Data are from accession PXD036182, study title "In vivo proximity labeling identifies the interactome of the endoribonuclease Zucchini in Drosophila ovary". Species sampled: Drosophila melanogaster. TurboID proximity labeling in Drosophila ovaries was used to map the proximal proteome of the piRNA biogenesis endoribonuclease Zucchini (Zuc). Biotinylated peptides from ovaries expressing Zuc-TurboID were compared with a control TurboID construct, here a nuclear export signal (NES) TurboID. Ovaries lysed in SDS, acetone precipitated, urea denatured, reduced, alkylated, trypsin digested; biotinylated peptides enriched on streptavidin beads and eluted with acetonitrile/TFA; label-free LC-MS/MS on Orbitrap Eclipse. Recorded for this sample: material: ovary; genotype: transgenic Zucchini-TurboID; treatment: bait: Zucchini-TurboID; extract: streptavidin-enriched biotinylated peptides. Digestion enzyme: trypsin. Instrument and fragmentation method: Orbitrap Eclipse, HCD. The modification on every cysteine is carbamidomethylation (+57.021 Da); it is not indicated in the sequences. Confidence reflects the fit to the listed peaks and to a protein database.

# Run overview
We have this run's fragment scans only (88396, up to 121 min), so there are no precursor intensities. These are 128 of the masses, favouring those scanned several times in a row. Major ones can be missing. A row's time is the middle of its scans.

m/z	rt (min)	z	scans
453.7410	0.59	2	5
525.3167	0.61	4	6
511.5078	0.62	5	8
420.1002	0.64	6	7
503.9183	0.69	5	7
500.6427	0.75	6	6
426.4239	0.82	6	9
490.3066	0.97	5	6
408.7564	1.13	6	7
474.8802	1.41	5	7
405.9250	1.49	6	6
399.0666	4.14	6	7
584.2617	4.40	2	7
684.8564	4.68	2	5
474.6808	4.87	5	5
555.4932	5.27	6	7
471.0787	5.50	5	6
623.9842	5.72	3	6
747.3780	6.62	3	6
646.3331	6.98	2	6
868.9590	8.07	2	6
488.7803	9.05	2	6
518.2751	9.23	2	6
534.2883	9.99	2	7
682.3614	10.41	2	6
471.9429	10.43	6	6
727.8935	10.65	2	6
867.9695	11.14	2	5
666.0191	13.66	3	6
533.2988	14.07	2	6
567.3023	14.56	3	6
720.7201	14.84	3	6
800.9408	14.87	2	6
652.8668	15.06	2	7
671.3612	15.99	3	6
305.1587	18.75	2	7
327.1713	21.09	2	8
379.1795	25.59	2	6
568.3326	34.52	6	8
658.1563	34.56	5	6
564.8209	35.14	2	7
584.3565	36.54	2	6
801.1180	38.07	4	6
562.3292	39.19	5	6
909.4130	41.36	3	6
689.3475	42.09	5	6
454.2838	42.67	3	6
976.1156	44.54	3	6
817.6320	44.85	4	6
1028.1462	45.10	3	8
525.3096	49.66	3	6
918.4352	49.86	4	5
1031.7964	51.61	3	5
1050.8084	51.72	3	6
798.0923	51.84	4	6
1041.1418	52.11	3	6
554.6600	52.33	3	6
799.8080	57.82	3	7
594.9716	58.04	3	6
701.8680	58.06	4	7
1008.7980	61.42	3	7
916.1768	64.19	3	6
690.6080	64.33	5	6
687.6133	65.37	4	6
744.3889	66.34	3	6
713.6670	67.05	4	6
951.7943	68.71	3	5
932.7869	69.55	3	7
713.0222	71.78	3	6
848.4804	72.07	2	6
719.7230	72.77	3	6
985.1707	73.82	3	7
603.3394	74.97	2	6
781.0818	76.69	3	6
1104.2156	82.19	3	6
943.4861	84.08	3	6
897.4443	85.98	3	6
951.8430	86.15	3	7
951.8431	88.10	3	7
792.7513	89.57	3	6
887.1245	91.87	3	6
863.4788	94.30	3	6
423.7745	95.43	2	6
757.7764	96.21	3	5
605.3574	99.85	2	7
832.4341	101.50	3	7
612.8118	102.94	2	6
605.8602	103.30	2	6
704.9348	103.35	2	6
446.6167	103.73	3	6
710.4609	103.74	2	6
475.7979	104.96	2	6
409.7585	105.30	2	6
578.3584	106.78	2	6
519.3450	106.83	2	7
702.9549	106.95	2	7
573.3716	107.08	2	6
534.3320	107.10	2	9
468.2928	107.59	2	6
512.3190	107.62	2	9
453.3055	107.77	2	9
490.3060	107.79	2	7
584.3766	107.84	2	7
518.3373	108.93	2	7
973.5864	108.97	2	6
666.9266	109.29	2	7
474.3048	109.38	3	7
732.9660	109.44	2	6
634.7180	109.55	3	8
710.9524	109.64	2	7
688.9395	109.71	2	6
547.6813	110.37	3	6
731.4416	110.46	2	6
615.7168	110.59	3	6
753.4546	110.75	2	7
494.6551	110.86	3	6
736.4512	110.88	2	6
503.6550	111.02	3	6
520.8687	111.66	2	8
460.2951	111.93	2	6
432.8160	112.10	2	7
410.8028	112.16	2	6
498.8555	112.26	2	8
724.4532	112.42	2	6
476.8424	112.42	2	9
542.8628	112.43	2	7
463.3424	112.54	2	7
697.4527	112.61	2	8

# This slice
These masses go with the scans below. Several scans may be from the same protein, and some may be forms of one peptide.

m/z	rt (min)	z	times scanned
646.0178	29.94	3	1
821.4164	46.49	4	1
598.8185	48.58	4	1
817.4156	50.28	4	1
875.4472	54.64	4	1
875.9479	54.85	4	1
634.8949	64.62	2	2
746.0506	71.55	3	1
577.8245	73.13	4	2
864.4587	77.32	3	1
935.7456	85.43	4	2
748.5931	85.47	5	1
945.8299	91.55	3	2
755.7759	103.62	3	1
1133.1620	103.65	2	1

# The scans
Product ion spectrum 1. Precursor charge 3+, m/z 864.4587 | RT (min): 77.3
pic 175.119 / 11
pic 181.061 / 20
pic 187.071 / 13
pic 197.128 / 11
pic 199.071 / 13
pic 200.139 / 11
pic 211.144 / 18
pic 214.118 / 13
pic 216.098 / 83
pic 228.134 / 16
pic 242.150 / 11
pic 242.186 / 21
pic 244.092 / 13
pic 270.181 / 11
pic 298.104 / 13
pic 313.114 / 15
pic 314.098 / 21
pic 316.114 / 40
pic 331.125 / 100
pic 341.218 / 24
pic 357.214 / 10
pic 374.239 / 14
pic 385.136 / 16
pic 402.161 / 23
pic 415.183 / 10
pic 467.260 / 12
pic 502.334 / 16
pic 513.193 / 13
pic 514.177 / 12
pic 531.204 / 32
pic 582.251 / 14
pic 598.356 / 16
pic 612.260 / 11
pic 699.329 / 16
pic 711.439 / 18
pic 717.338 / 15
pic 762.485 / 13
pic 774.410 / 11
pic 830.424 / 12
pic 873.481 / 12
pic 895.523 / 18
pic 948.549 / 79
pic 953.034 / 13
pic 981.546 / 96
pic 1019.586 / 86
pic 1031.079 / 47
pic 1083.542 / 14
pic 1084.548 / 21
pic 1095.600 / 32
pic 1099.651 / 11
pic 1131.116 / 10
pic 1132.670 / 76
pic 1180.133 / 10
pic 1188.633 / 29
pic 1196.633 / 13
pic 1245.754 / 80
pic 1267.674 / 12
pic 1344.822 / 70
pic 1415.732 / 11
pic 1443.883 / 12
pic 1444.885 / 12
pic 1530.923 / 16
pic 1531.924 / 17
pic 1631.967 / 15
Peak assignments:
374.24 y3 +QVK
502.33 y4 +K
762.49 y6 +FL
948.55 y8 +GE
1019.59 y9 +A
1132.67 y10 +L
1245.75 y11 +L
1344.82 y12 +V
1443.88 y13 +V
1530.92 y14 +S
1631.97 y15 +T
895.52 y17 2+ +GT
953.03 y18 2+ +D
981.55 y19 2+ +G
1031.08 y20 2+ +V
1095.60 y21 2+ +E
1131.12 y22 2+ +A
1188.63 y23 2+ +D
216.10 b2 +SQ
331.13 b3 +D
402.16 b4 +A
531.20 b5 +E
357.21 y3-NH3
199.07 b2-NH3
313.11 b3-H2O
314.10 b3-NH3
385.14 b4-NH3
513.19 b5-H2O
514.18 b5-NH3
612.26 b6-H2O
187.07 DA internal
200.14 QV-CO internal
228.13 QV internal
242.15 LAG internal
242.19 LK internal
244.09 QD internal
298.10 DAE-H2O internal
316.11 DAE internal
415.18 DAEV internal
1444.89 y13 isotope
1531.92 y14 isotope
Candidates: {"SQDAEVGDGTTSVVLLAGEFLKQVK": "near certain"}
Source protein: T-complex protein 1 subunit eta (CCT7, Q9VHL2)

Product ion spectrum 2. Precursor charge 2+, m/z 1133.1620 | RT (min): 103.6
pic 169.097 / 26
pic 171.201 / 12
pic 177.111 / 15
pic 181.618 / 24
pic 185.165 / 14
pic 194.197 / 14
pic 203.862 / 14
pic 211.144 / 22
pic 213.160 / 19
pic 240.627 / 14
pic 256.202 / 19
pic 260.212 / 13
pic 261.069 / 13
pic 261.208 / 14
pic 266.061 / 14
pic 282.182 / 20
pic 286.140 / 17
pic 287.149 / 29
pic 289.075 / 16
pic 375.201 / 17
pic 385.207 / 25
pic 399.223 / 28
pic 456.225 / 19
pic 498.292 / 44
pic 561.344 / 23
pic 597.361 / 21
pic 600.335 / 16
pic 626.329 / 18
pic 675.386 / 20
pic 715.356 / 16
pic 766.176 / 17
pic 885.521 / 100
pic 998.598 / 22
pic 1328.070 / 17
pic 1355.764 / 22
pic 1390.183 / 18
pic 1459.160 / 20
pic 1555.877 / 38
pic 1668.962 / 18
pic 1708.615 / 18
Peak assignments:
561.34 y5
675.39 y6 +N
885.52 y8 +PL
998.60 y9 +L
1355.76 y12 +DEL
1555.88 y14 +SL
1668.96 y15 +L
213.16 b2 +IV
498.29 b5 +VDA
597.36 b6 +V
185.17 a2
286.14 VDA internal
385.21 VVDA internal
399.22 DAVL internal
456.23 PLNM internal
626.33 PLNMIG internal
Candidates: {"IVVDAVLSLDELLPLNMIGIK": "very likely"}
Source protein: T-complex protein 1 subunit eta (CCT7, Q9VHL2)

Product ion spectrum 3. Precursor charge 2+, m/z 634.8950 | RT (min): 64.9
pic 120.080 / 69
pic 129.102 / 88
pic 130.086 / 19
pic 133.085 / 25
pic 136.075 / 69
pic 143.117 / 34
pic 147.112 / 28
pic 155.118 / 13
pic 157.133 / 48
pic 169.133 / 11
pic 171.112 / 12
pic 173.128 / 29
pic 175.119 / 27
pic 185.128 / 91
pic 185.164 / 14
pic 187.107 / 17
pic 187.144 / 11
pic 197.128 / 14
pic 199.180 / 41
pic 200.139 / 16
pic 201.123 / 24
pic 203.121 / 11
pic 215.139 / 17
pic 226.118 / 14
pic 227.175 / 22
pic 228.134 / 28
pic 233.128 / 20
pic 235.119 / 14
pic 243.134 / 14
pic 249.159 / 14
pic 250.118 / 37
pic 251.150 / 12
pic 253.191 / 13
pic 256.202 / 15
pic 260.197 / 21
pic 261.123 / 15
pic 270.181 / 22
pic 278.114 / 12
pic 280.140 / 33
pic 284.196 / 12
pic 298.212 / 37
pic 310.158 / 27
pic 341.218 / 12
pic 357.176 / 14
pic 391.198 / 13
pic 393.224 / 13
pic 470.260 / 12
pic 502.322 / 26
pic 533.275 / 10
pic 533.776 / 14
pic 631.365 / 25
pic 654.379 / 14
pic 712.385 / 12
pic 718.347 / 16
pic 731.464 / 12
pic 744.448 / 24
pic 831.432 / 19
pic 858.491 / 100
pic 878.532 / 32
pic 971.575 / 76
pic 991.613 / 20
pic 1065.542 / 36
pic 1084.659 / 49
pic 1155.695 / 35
Peak assignments:
147.11 y1 +K
260.20 y2 +L
502.32 y4 +LE
631.37 y5 +E
744.45 y6 +I
858.49 y7 +N
971.58 y8 +L
1084.66 y9 +L
1155.70 y10 +A
185.13 b2 +IA
298.21 b3 +L
129.10 y1-H2O
130.09 y1-NH3
157.13 a2
341.22 LLN internal
357.18 NIE internal
470.26 LNIE internal
Candidates: {"IALLNIELELK": "near certain"}
Source protein: T-complex protein 1 subunit eta (CCT7, Q9VHL2)

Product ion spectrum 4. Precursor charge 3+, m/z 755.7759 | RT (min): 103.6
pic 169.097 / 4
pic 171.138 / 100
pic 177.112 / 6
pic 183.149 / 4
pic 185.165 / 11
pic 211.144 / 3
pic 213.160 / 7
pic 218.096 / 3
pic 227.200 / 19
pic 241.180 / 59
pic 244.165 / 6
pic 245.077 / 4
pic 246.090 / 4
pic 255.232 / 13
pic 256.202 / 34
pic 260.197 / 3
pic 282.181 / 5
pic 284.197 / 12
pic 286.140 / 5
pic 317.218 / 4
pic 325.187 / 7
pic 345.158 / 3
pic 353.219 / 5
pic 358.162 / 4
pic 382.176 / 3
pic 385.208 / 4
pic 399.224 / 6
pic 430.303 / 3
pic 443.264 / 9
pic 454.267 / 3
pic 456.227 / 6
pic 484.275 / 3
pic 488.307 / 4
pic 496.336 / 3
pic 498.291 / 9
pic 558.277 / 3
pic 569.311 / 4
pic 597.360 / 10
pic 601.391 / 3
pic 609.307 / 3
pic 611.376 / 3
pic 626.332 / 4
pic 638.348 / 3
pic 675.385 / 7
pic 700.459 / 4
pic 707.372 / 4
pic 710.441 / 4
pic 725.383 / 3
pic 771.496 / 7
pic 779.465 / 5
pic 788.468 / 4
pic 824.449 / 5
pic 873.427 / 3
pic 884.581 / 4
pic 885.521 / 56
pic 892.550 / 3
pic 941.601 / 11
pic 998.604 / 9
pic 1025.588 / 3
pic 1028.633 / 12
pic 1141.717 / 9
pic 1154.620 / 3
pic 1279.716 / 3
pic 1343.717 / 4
The same neutral mass as scan 2, at another charge and at about the same time. Recurring here: scan 2's b2, b5, b6, y6, y8 and y9.
Peak assignments:
260.20 y2 +IK
317.22 y3 +G
430.30 y4 +I
675.39 y6 +NM
788.47 y7 +L
885.52 y8 +P
443.26 y8 2+
998.60 y9 +L
213.16 b2 +IV
498.29 b5 +VDA
597.36 b6 +V
710.44 b7 +L
1025.59 b10 +SLD
1154.62 b11 +E
779.47 b8-H2O
892.55 b9-H2O
185.17 a2
284.20 AVL internal
286.14 VDA internal
325.19 PLN internal
358.16 LDE internal
385.21 VVDA internal
399.22 DAVL internal
456.23 PLNM internal
569.31 PLNMI internal
626.33 PLNMIG internal
Candidates: {"IVVDAVLSLDELLPLNMIGIK": "near certain"}
Source protein: T-complex protein 1 subunit eta (CCT7, Q9VHL2)

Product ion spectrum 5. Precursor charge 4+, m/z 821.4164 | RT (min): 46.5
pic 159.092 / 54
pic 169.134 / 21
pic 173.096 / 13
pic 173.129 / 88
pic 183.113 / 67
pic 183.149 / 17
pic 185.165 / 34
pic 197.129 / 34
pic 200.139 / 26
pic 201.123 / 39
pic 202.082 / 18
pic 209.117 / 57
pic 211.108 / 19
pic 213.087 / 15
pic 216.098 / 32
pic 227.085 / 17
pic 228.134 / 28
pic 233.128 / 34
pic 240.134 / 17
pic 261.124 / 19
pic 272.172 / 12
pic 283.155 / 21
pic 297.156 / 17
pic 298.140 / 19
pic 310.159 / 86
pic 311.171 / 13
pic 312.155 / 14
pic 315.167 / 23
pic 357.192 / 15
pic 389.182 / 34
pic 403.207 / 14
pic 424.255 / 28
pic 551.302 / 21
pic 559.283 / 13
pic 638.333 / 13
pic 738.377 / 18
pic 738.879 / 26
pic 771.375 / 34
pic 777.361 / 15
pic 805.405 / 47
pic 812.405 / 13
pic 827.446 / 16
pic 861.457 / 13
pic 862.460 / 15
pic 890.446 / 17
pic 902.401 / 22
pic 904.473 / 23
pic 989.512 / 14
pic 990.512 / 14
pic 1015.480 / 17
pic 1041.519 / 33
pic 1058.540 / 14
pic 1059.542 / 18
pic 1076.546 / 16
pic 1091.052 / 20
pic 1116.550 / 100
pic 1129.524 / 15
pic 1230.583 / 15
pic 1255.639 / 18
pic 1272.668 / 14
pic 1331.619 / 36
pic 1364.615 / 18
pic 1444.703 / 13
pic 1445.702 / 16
Peak assignments:
1364.62 y12
1041.52 y19 2+
1091.05 y20 2+ +V
201.12 b2 +VT
315.17 b4 +GG
777.36 y7-H2O
389.18 y7-H2O 2+
183.11 b2-H2O
240.13 b3-H2O
297.16 b4-H2O
173.13 a2
202.08 GGS internal
216.10 TGG internal
228.13 GVA internal
Candidates: {"VTGGSLEESQLVSGVAFKKTFSYAGFEM(+15.99)APK as its M+1 isotope": "toss-up"}
Source protein: T-complex protein 1 subunit eta (CCT7, Q9VHL2), if the peptide is right

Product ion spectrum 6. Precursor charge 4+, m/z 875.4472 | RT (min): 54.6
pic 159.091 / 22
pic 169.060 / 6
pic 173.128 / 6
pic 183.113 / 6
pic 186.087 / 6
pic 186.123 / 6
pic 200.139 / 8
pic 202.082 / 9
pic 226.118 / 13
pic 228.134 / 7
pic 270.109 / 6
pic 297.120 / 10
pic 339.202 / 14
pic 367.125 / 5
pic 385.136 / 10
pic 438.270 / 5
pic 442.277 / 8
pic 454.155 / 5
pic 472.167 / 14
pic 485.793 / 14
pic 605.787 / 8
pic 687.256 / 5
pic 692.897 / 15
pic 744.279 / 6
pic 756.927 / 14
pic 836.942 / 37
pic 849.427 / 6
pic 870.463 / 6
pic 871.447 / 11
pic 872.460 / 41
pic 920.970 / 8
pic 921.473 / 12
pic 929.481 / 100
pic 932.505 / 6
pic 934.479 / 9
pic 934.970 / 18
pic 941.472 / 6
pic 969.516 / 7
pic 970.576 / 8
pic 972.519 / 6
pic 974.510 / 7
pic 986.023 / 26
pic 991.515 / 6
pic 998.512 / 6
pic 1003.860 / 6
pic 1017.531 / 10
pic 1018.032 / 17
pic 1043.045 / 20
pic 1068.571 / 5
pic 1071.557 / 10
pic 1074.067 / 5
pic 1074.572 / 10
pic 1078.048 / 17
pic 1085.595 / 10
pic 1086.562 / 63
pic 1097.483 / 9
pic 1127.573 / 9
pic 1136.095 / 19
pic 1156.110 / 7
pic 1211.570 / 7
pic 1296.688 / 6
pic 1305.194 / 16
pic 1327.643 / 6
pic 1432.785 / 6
Peak assignments:
442.28 y4
970.58 y9
485.79 y9 2+
1085.60 y10 +D
692.90 y13 2+ +SIV
756.93 y14 2+ +Q
836.94 y15 2+ +C
872.46 y16 2+ +A
929.48 y17 2+ +N
986.02 y18 2+ +I
1043.05 y19 2+ +N
1086.56 y20 2+ +S
1136.10 y21 2+ +V
1305.19 y24 2+ +PQL
870.46 y24 3+
1003.86 y28 3+
1327.64 b13
1068.57 y10-NH3
920.97 y17-NH3 2+
1078.05 y20-NH3 2+
1127.57 y21-NH3 2+
1296.69 y24-NH3 2+
169.06 b2-H2O
270.11 b3-H2O
385.14 b4-H2O
472.17 b5-H2O
687.26 b7-H2O
744.28 b8-H2O
1097.48 b11-H2O
605.79 b12-H2O 2+
186.09 QG internal
186.12 GK internal
200.14 NI-CO internal
202.08 SN internal
226.12 PQ internal
228.13 NI internal
339.20 PQL internal
438.27 PQLV internal
921.47 y17-NH3 2+ isotope
Candidates: {"EGTDSSQGKPQLVSNINACQSIVDAVRTTLGPR": "very likely"}
Source protein: T-complex protein 1 subunit eta (CCT7, Q9VHL2)

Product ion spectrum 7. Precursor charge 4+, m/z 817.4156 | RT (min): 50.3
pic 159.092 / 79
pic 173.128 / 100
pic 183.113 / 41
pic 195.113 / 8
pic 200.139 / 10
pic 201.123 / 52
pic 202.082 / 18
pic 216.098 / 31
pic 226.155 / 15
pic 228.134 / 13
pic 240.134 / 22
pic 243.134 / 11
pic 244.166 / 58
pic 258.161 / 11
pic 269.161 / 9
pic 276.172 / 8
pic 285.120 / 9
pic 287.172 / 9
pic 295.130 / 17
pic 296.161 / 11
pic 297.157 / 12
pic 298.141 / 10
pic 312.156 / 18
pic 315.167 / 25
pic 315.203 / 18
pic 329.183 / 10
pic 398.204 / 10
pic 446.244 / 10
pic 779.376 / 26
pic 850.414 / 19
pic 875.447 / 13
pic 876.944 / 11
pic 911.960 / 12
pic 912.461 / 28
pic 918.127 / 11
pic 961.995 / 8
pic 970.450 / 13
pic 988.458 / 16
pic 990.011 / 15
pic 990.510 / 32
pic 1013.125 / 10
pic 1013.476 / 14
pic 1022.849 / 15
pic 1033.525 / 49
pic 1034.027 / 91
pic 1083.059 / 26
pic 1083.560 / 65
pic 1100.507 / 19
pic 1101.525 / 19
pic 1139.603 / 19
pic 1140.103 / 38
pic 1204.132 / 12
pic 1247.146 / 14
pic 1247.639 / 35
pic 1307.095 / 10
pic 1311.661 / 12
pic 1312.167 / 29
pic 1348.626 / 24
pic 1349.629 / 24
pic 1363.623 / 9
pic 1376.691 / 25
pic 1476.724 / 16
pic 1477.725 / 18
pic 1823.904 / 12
Peak assignments:
244.17 y2 +PK
315.20 y3 +A
446.24 y4 +M
779.38 y7 +GFE
850.41 y8 +A
1013.48 y9 +Y
1100.51 y10 +S
1348.63 y12 +TF
1476.72 y13 +K
911.96 y16 2+ +AFK
990.01 y18 2+ +GV
1033.53 y19 2+ +S
1083.06 y20 2+ +V
1139.60 y21 2+ +L
1247.15 y23 2+ +SQ
1311.66 y24 2+ +E
201.12 b2 +VT
315.17 b4 +GG
988.46 b10
226.16 y2-H2O
183.11 b2-H2O
240.13 b3-H2O
297.16 b4-H2O
970.45 b10-H2O
173.13 a2
287.17 a4
202.08 GGS internal
216.10 SQ internal
228.13 GVA internal
243.13 LE internal
276.17 FK internal
329.18 SQL internal
912.46 y16 2+ isotope
990.51 y18 2+ isotope
1034.03 y19 2+ isotope
1083.56 y20 2+ isotope
1140.10 y21 2+ isotope
1247.64 y23 2+ isotope
1312.17 y24 2+ isotope
1349.63 y12 isotope
1477.73 y13 isotope
Candidates: {"VTGGSLEESQLVSGVAFKKTFSYAGFEMAPK as its M+1 isotope": "near certain"}
Source protein: T-complex protein 1 subunit eta (CCT7, Q9VHL2)

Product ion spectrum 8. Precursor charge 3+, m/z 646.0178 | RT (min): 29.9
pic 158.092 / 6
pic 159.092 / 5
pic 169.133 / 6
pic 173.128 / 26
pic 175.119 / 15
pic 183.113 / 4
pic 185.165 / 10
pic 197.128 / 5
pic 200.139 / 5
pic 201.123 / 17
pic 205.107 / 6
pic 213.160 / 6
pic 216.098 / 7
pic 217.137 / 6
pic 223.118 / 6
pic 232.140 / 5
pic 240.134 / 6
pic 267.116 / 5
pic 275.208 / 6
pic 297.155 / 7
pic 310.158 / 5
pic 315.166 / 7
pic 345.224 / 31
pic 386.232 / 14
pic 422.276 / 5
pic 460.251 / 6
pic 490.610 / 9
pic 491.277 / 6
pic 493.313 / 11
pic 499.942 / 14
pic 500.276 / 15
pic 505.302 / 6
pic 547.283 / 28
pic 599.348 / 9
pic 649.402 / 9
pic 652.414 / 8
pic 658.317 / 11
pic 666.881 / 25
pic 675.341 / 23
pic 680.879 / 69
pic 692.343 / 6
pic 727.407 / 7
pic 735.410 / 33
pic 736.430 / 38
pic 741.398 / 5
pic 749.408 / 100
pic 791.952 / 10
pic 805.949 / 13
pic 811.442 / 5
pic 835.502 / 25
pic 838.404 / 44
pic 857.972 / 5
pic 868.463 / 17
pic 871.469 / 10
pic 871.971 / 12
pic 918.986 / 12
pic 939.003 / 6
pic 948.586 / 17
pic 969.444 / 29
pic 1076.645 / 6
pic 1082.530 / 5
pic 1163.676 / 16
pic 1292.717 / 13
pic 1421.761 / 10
Peak assignments:
275.21 y2 +KK
422.28 y3 +F
493.31 y4 +A
649.40 y6 +GV
736.43 y7 +S
835.50 y8 +V
948.59 y9 +L
1076.65 y10 +Q
1163.68 y11 +S
1292.72 y12 +E
1421.76 y13 +E
811.44 y15 2+ +SL
868.46 y17 2+ +GG
918.99 y18 2+ +T
201.12 b2 +VT
315.17 b4 +GG
183.11 b2-H2O
240.13 b3-H2O
297.16 b4-H2O
173.13 a2
216.10 TGG internal
Candidates: {"VTGGSLEESQLVSGVAFKK": "near certain"}
Source protein: T-complex protein 1 subunit eta (CCT7, Q9VHL2)
Probable co-eluting peptide: LVAQCRTRVLYHLMYQSDLGR (4+, m/z 645.59): y1 175.12, b2 213.16, y2 232.14, y3 345.22, y4 460.25, y5 547.28, y6 675.34, y7 838.40, y8 969.44, y9 1082.53

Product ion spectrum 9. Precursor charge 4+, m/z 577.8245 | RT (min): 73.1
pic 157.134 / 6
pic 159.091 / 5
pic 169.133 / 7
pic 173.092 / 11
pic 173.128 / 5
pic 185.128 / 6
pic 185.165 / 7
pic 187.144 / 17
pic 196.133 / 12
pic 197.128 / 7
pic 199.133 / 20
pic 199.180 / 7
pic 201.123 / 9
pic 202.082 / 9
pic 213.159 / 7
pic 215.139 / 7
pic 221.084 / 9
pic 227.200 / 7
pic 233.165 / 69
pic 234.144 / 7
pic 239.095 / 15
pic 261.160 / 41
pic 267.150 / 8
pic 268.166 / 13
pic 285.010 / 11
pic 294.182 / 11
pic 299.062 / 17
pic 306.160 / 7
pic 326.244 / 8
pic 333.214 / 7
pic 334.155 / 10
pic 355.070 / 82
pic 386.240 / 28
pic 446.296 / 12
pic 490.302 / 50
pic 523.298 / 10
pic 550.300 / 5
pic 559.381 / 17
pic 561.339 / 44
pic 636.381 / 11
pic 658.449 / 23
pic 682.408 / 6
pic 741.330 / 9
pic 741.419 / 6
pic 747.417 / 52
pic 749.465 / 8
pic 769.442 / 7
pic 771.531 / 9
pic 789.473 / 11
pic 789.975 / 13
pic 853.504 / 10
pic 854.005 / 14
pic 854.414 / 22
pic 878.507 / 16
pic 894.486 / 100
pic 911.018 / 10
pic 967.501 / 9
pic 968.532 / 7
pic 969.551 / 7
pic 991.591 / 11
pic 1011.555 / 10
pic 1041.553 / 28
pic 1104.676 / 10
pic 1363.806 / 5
Peak assignments:
386.24 y4
523.30 y5 +H
636.38 y6 +I
749.47 y7 +I
878.51 y8 +E
991.59 y9 +L
1104.68 y10 +L
1363.81 y12 +MK
682.41 y12 2+
789.47 y14 2+ +TI
853.50 y16 2+ +GA
911.02 y17 2+ +D
1011.56 y19 2+ +SN
173.09 b2 +AT
201.12 y2-NH3
268.17 b3-H2O
789.98 y14 2+ isotope
854.01 y16 2+ isotope
Candidates: {"ATISNDGATIMKLLEIIHPAAK as its M+1 isotope": "near certain"}
Source protein: T-complex protein 1 subunit eta (CCT7, Q9VHL2)

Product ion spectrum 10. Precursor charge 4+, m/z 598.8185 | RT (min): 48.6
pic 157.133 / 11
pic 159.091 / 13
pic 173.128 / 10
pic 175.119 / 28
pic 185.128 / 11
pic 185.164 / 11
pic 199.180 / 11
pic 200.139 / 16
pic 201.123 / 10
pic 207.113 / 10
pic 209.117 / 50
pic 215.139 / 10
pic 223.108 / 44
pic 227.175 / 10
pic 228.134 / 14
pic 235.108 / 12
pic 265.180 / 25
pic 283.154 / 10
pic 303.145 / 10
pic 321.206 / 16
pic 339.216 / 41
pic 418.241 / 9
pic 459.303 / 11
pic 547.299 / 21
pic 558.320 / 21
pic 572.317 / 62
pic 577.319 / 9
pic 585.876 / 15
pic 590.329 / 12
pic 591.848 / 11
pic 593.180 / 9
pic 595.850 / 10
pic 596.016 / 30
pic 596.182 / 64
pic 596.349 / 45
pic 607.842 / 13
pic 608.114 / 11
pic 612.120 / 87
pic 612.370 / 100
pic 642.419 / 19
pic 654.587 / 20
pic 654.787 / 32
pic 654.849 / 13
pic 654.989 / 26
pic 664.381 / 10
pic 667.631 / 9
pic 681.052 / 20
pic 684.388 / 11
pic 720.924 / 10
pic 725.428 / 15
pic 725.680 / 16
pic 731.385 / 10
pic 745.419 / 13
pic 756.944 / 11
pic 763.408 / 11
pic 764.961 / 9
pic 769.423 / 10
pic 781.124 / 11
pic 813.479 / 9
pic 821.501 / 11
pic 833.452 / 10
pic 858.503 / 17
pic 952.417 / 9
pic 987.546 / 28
Peak assignments:
175.12 y1 +R
745.42 y6
858.50 y7 +L
987.55 y8 +E
607.84 y10 2+ +NI
664.38 y11 2+ +L
720.92 y12 2+ +L
952.42 b8
223.11 a2
Candidates: {"SYDNCKIALLNIELELKAER": "very likely"}
Source protein: T-complex protein 1 subunit eta (CCT7, Q9VHL2)

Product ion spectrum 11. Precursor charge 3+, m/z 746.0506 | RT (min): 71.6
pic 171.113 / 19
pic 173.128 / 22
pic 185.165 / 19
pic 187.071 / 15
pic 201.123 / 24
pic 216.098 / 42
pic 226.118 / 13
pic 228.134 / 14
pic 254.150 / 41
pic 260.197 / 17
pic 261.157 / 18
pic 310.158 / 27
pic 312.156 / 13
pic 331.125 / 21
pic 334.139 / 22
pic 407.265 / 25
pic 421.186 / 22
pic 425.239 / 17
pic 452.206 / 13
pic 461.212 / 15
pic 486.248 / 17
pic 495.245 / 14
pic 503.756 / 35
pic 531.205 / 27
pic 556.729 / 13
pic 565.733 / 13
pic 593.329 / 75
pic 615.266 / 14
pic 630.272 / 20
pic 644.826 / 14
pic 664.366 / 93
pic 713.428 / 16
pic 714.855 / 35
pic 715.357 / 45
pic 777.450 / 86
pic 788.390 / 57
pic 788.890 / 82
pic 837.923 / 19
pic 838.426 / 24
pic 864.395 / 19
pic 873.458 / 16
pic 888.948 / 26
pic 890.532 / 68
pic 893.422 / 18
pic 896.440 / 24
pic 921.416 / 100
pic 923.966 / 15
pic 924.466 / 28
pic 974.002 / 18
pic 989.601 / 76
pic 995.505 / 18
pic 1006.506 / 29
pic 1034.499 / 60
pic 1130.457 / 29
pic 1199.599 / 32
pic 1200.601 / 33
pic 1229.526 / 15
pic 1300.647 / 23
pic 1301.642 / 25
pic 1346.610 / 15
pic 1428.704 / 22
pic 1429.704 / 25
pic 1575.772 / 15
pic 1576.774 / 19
Against scan 1, the neutral mass is about 355.22 Da lighter. The peaks in common include scan 1's b2, b3 and b5. Shifted by that mass: scan 1's y6 to 407.27 (y3 here), y8 to 593.33 (y5 here), y9 to 664.37 (y6 here), y10 to 777.45 (y7 here), y11 to 890.53 (y8 here).
Peak assignments:
260.20 y2 +LK
407.27 y3 +F
593.33 y5 +GE
664.37 y6 +A
777.45 y7 +L
890.53 y8 +L
989.60 y9 +V
216.10 b2 +SQ
331.13 b3 +D
531.21 b5 +AE
630.27 b6 +V
1346.61 b14
1130.46 b12-H2O
1229.53 b13-H2O
334.14 GEF internal
Candidates: {"SQDAEVGDGTTSVVLLAGEFLK": "near certain"}
Source protein: T-complex protein 1 subunit eta (CCT7, Q9VHL2)
Probable co-eluting peptide: GTGGRSSFNGIVATVFGATGFVGRYVCNK (4+, m/z 745.63): y2 261.16, y3 421.19, b9 864.40, y7 896.44, b10 921.42, y8 995.51, b11 1034.50, y10 1199.60, y11 1300.65, y13 1428.70, y14 1575.77

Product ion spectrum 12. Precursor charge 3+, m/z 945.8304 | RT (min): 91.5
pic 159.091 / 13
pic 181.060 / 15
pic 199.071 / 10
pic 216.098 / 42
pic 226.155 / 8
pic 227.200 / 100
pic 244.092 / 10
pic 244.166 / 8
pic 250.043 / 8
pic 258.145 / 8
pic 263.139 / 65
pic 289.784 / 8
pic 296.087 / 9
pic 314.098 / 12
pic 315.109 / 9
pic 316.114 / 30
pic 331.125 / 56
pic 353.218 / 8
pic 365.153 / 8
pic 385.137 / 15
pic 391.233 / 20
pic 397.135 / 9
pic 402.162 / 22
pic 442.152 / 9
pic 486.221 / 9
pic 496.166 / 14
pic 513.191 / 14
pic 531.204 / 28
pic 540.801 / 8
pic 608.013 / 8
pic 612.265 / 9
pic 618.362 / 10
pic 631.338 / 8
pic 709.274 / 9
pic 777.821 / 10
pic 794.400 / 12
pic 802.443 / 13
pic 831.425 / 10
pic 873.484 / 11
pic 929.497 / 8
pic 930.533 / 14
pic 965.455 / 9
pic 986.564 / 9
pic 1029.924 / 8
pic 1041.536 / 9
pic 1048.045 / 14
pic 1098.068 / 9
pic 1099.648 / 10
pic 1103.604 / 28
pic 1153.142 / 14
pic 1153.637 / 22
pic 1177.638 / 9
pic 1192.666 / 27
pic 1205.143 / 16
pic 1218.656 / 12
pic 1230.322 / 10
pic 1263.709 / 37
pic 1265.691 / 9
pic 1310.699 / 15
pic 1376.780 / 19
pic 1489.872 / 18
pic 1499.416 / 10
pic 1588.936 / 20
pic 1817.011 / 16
Compared with scan 1, the neutral mass is about 244.12 Da heavier. Recurring here: scan 1's b2, b3, b4 and b5. Moved by the same mass: scan 1's y3 to 618.36 (y5 here), y8 to 1192.67 (y10 here), y9 to 1263.71 (y11 here), y10 to 1376.78 (y12 here), y11 to 1489.87 (y13 here).
Peak assignments:
263.14 y2 +PF
391.23 y3 +K
618.36 y5 +QV
1192.67 y10
1263.71 y11 +A
1376.78 y12 +L
1489.87 y13 +L
1588.94 y14 +V
1103.60 y21 2+
1153.14 y22 2+ +V
1310.70 y25 2+ +DAE
216.10 b2 +SQ
331.13 b3 +D
402.16 b4 +A
531.20 b5 +E
199.07 b2-NH3
314.10 b3-NH3
385.14 b4-NH3
513.19 b5-H2O
612.27 b6-H2O
226.16 KP internal
244.09 QD internal
316.11 DAE internal
1153.64 y22 2+ isotope
Candidates: {"SQDAEVGDGTTSVVLLAGEFLKQVKPF": "near certain"}
Source protein: T-complex protein 1 subunit eta (CCT7, Q9VHL2)

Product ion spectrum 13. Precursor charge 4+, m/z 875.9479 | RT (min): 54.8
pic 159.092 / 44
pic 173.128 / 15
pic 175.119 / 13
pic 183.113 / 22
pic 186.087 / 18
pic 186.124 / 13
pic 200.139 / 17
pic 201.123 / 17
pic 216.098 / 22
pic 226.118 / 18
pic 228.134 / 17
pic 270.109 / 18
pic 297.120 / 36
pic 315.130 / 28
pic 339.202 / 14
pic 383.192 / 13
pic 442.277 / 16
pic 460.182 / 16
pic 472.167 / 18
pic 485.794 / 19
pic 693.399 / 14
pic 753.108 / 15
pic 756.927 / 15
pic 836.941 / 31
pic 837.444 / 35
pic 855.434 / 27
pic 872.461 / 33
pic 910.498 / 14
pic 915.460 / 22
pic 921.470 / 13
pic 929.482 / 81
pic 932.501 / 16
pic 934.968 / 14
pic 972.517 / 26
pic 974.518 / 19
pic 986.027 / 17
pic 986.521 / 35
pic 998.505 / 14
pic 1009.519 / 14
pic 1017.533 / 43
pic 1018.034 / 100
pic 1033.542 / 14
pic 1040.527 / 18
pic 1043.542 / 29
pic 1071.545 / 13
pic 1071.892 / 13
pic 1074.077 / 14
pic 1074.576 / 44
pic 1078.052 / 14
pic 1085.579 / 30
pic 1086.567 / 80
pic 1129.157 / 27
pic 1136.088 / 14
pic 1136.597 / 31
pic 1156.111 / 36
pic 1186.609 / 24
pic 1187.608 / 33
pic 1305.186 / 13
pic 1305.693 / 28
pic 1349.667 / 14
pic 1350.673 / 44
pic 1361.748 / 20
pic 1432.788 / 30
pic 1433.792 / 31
Peak assignments:
175.12 y1 +R
442.28 y4 +LGP
485.79 y9 2+
756.93 y14 2+
836.94 y15 2+ +C
872.46 y16 2+ +A
929.48 y17 2+ +N
986.03 y18 2+ +I
1086.57 y20 2+ +SN
1136.09 y21 2+ +V
1305.19 y24 2+ +PQL
1078.05 y20-NH3 2+
270.11 b3-H2O
472.17 b5-H2O
339.20 PQL internal
837.44 y15 2+ isotope
986.52 y18 2+ isotope
1136.60 y21 2+ isotope
1305.69 y24 2+ isotope
Candidates: {"EGTDSSQGKPQLVSNINACQSIVDAVRTTLGPR as its M+2 isotope": "very likely"}
Source protein: T-complex protein 1 subunit eta (CCT7, Q9VHL2)

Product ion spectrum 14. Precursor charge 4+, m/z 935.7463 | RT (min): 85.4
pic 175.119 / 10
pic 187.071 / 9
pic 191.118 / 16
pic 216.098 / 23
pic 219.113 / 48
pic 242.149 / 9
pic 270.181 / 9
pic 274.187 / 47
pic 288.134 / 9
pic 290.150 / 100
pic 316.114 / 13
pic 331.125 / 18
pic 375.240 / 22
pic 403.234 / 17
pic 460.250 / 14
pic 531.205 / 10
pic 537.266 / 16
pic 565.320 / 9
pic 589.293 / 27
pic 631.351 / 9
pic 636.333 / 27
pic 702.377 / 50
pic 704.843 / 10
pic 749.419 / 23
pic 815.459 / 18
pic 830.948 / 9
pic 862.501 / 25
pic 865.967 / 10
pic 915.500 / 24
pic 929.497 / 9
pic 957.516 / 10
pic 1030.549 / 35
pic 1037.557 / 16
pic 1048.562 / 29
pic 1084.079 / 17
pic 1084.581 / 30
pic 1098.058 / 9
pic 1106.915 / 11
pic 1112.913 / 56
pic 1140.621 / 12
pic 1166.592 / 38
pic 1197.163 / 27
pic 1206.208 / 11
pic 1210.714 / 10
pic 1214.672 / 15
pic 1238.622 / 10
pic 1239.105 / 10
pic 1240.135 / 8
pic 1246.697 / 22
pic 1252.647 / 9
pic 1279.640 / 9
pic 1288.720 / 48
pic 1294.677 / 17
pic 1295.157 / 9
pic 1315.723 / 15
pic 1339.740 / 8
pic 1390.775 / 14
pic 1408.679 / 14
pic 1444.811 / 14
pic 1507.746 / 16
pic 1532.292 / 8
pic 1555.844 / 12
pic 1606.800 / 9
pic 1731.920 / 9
Peak assignments:
175.12 y1 +R
565.32 y5
1166.59 y10
1294.68 y11 +K
1048.56 y18 2+
1084.08 y19 2+ +A
1140.62 y20 2+ +L
1197.16 y21 2+ +L
1246.70 y22 2+ +V
1339.74 y24 2+ +SV
216.10 b2 +SQ
331.13 b3 +D
531.21 b5 +AE
1084.58 y19 2+ isotope
Candidates: {"SQDAEVGDGTTSVVLLAGEFLKQVKPFVEEGVHPR as its M+1 isotope": "very likely"}
Source protein: T-complex protein 1 subunit eta (CCT7, Q9VHL2)
Probable co-eluting peptide: AFAIPPNIDVLLCEQEVVATDKTAINTILEADVR (4+, m/z 935.50): b2 219.11, y2 274.19, b3 290.15, b4 403.23, y4 460.25, y5 589.29, y6 702.38, y7 815.46, y9 1030.55, y11 1214.67, y12 1315.72

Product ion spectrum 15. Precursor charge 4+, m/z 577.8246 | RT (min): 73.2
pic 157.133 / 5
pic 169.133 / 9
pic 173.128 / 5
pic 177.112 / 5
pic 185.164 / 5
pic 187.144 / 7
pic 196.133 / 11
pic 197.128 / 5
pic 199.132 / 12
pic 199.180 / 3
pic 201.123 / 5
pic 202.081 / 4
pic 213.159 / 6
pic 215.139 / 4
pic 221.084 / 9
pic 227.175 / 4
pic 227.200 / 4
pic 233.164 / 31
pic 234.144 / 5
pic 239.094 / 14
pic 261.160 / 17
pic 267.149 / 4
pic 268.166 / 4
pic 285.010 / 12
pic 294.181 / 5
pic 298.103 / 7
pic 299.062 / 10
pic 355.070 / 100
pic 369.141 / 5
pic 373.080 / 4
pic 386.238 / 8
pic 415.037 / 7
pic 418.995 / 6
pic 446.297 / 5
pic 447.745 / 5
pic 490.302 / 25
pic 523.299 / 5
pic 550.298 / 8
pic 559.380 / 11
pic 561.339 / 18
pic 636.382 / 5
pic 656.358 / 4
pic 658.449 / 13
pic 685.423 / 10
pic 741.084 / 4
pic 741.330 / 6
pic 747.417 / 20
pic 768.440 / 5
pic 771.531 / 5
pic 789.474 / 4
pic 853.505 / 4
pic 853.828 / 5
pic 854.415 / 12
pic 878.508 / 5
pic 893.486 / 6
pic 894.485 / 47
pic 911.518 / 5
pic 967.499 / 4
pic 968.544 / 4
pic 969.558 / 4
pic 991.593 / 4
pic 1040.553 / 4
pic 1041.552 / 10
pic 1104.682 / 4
Peak assignments:
386.24 y4
523.30 y5 +H
636.38 y6 +I
878.51 y8 +EI
991.59 y9 +L
1104.68 y10 +L
789.47 y14 2+
853.51 y16 2+ +GA
201.12 y2-NH3
268.17 b3-H2O
Candidates: {"ATISNDGATIMKLLEIIHPAAK as its M+1 isotope": "very likely"}
Source protein: T-complex protein 1 subunit eta (CCT7, Q9VHL2)

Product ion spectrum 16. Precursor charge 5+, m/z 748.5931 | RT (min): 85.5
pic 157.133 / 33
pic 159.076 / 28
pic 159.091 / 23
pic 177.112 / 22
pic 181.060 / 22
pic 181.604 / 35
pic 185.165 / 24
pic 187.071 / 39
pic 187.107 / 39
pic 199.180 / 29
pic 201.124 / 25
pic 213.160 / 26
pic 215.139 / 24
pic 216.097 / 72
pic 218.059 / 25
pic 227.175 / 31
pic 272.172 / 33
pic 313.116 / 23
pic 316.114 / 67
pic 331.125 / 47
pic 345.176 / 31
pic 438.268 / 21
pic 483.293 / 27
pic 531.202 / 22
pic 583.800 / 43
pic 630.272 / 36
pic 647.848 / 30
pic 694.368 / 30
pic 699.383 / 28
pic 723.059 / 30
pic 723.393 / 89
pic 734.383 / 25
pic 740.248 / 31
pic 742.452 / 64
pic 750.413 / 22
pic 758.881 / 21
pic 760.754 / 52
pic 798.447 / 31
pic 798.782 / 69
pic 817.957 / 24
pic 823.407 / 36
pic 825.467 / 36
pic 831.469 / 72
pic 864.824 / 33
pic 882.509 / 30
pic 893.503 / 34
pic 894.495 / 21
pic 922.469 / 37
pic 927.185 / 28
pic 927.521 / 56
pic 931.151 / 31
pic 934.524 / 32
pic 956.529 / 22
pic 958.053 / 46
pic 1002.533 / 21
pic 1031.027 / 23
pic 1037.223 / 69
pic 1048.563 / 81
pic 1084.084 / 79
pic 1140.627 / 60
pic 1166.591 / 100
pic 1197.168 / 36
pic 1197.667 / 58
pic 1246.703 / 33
Compared with scan 12, the neutral mass is about 903.46 Da heavier. Recurring here: scan 12's b2, b3 and b5. Moved by the same mass: that scan's y2 to 1166.59 (y10 here).
Peak assignments:
272.17 y2 +PR
694.37 y6
823.41 y7 +E
922.47 y8 +V
1166.59 y10 +PF
583.80 y10 2+
647.85 y11 2+ +K
825.47 y14 2+ +KQV
1048.56 y18 2+
699.38 y18 3+
1084.08 y19 2+ +A
723.06 y19 3+
1140.63 y20 2+ +L
760.75 y20 3+
1197.17 y21 2+ +L
798.45 y21 3+
1246.70 y22 2+ +V
831.47 y22 3+
893.50 y24 3+ +SV
927.19 y25 3+ +T
1037.22 y29 3+
216.10 b2 +SQ
331.13 b3 +D
531.20 b5 +AE
630.27 b6 +V
313.12 b3-H2O
159.08 GT internal
185.17 VL-CO internal
187.07 DA internal
187.11 SV internal
199.18 LL-CO internal
213.16 VL internal
227.18 LL internal
316.11 DAE internal
798.78 y21 3+ isotope
927.52 y25 3+ isotope
1197.67 y21 2+ isotope
Candidates: {"SQDAEVGDGTTSVVLLAGEFLKQVKPFVEEGVHPR": "near certain"}
Source protein: T-complex protein 1 subunit eta (CCT7, Q9VHL2)

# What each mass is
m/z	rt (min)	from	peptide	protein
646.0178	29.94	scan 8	VTGGSLEESQLVSGVAFKK	CCT7
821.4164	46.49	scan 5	VTGGSLEESQLVSGVAFKKTFSYAGFEM(+15.99)APK as its M+1 isotope (uncertain)	CCT7, if the peptide is right
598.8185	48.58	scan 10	SYDNCKIALLNIELELKAER	CCT7
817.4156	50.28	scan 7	VTGGSLEESQLVSGVAFKKTFSYAGFEMAPK as its M+1 isotope	CCT7
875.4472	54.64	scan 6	EGTDSSQGKPQLVSNINACQSIVDAVRTTLGPR	CCT7
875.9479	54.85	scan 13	EGTDSSQGKPQLVSNINACQSIVDAVRTTLGPR as its M+2 isotope	CCT7
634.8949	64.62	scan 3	IALLNIELELK	CCT7
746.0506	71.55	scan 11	SQDAEVGDGTTSVVLLAGEFLK	CCT7
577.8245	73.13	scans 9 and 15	ATISNDGATIMKLLEIIHPAAK as its M+1 isotope	CCT7
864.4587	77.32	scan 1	SQDAEVGDGTTSVVLLAGEFLKQVK	CCT7
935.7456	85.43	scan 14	SQDAEVGDGTTSVVLLAGEFLKQVKPFVEEGVHPR as its M+1 isotope	CCT7
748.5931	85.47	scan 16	SQDAEVGDGTTSVVLLAGEFLKQVKPFVEEGVHPR	CCT7
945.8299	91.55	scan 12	SQDAEVGDGTTSVVLLAGEFLKQVKPF	CCT7
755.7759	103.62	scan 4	IVVDAVLSLDELLPLNMIGIK	CCT7
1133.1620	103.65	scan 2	IVVDAVLSLDELLPLNMIGIK	CCT7

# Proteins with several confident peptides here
- Scans 1, 2, 3, 4, 6, 7, 8, 9, 10, 11, 12, 13, 14, 15 and 16: 11 peptides of T-complex protein 1 subunit eta (CCT7, Q9VHL2). These scans cover residues 10-42, 55-76, 84-118, 177-197 and 199-249 of its 544 residues. Scan 5 may belong here too.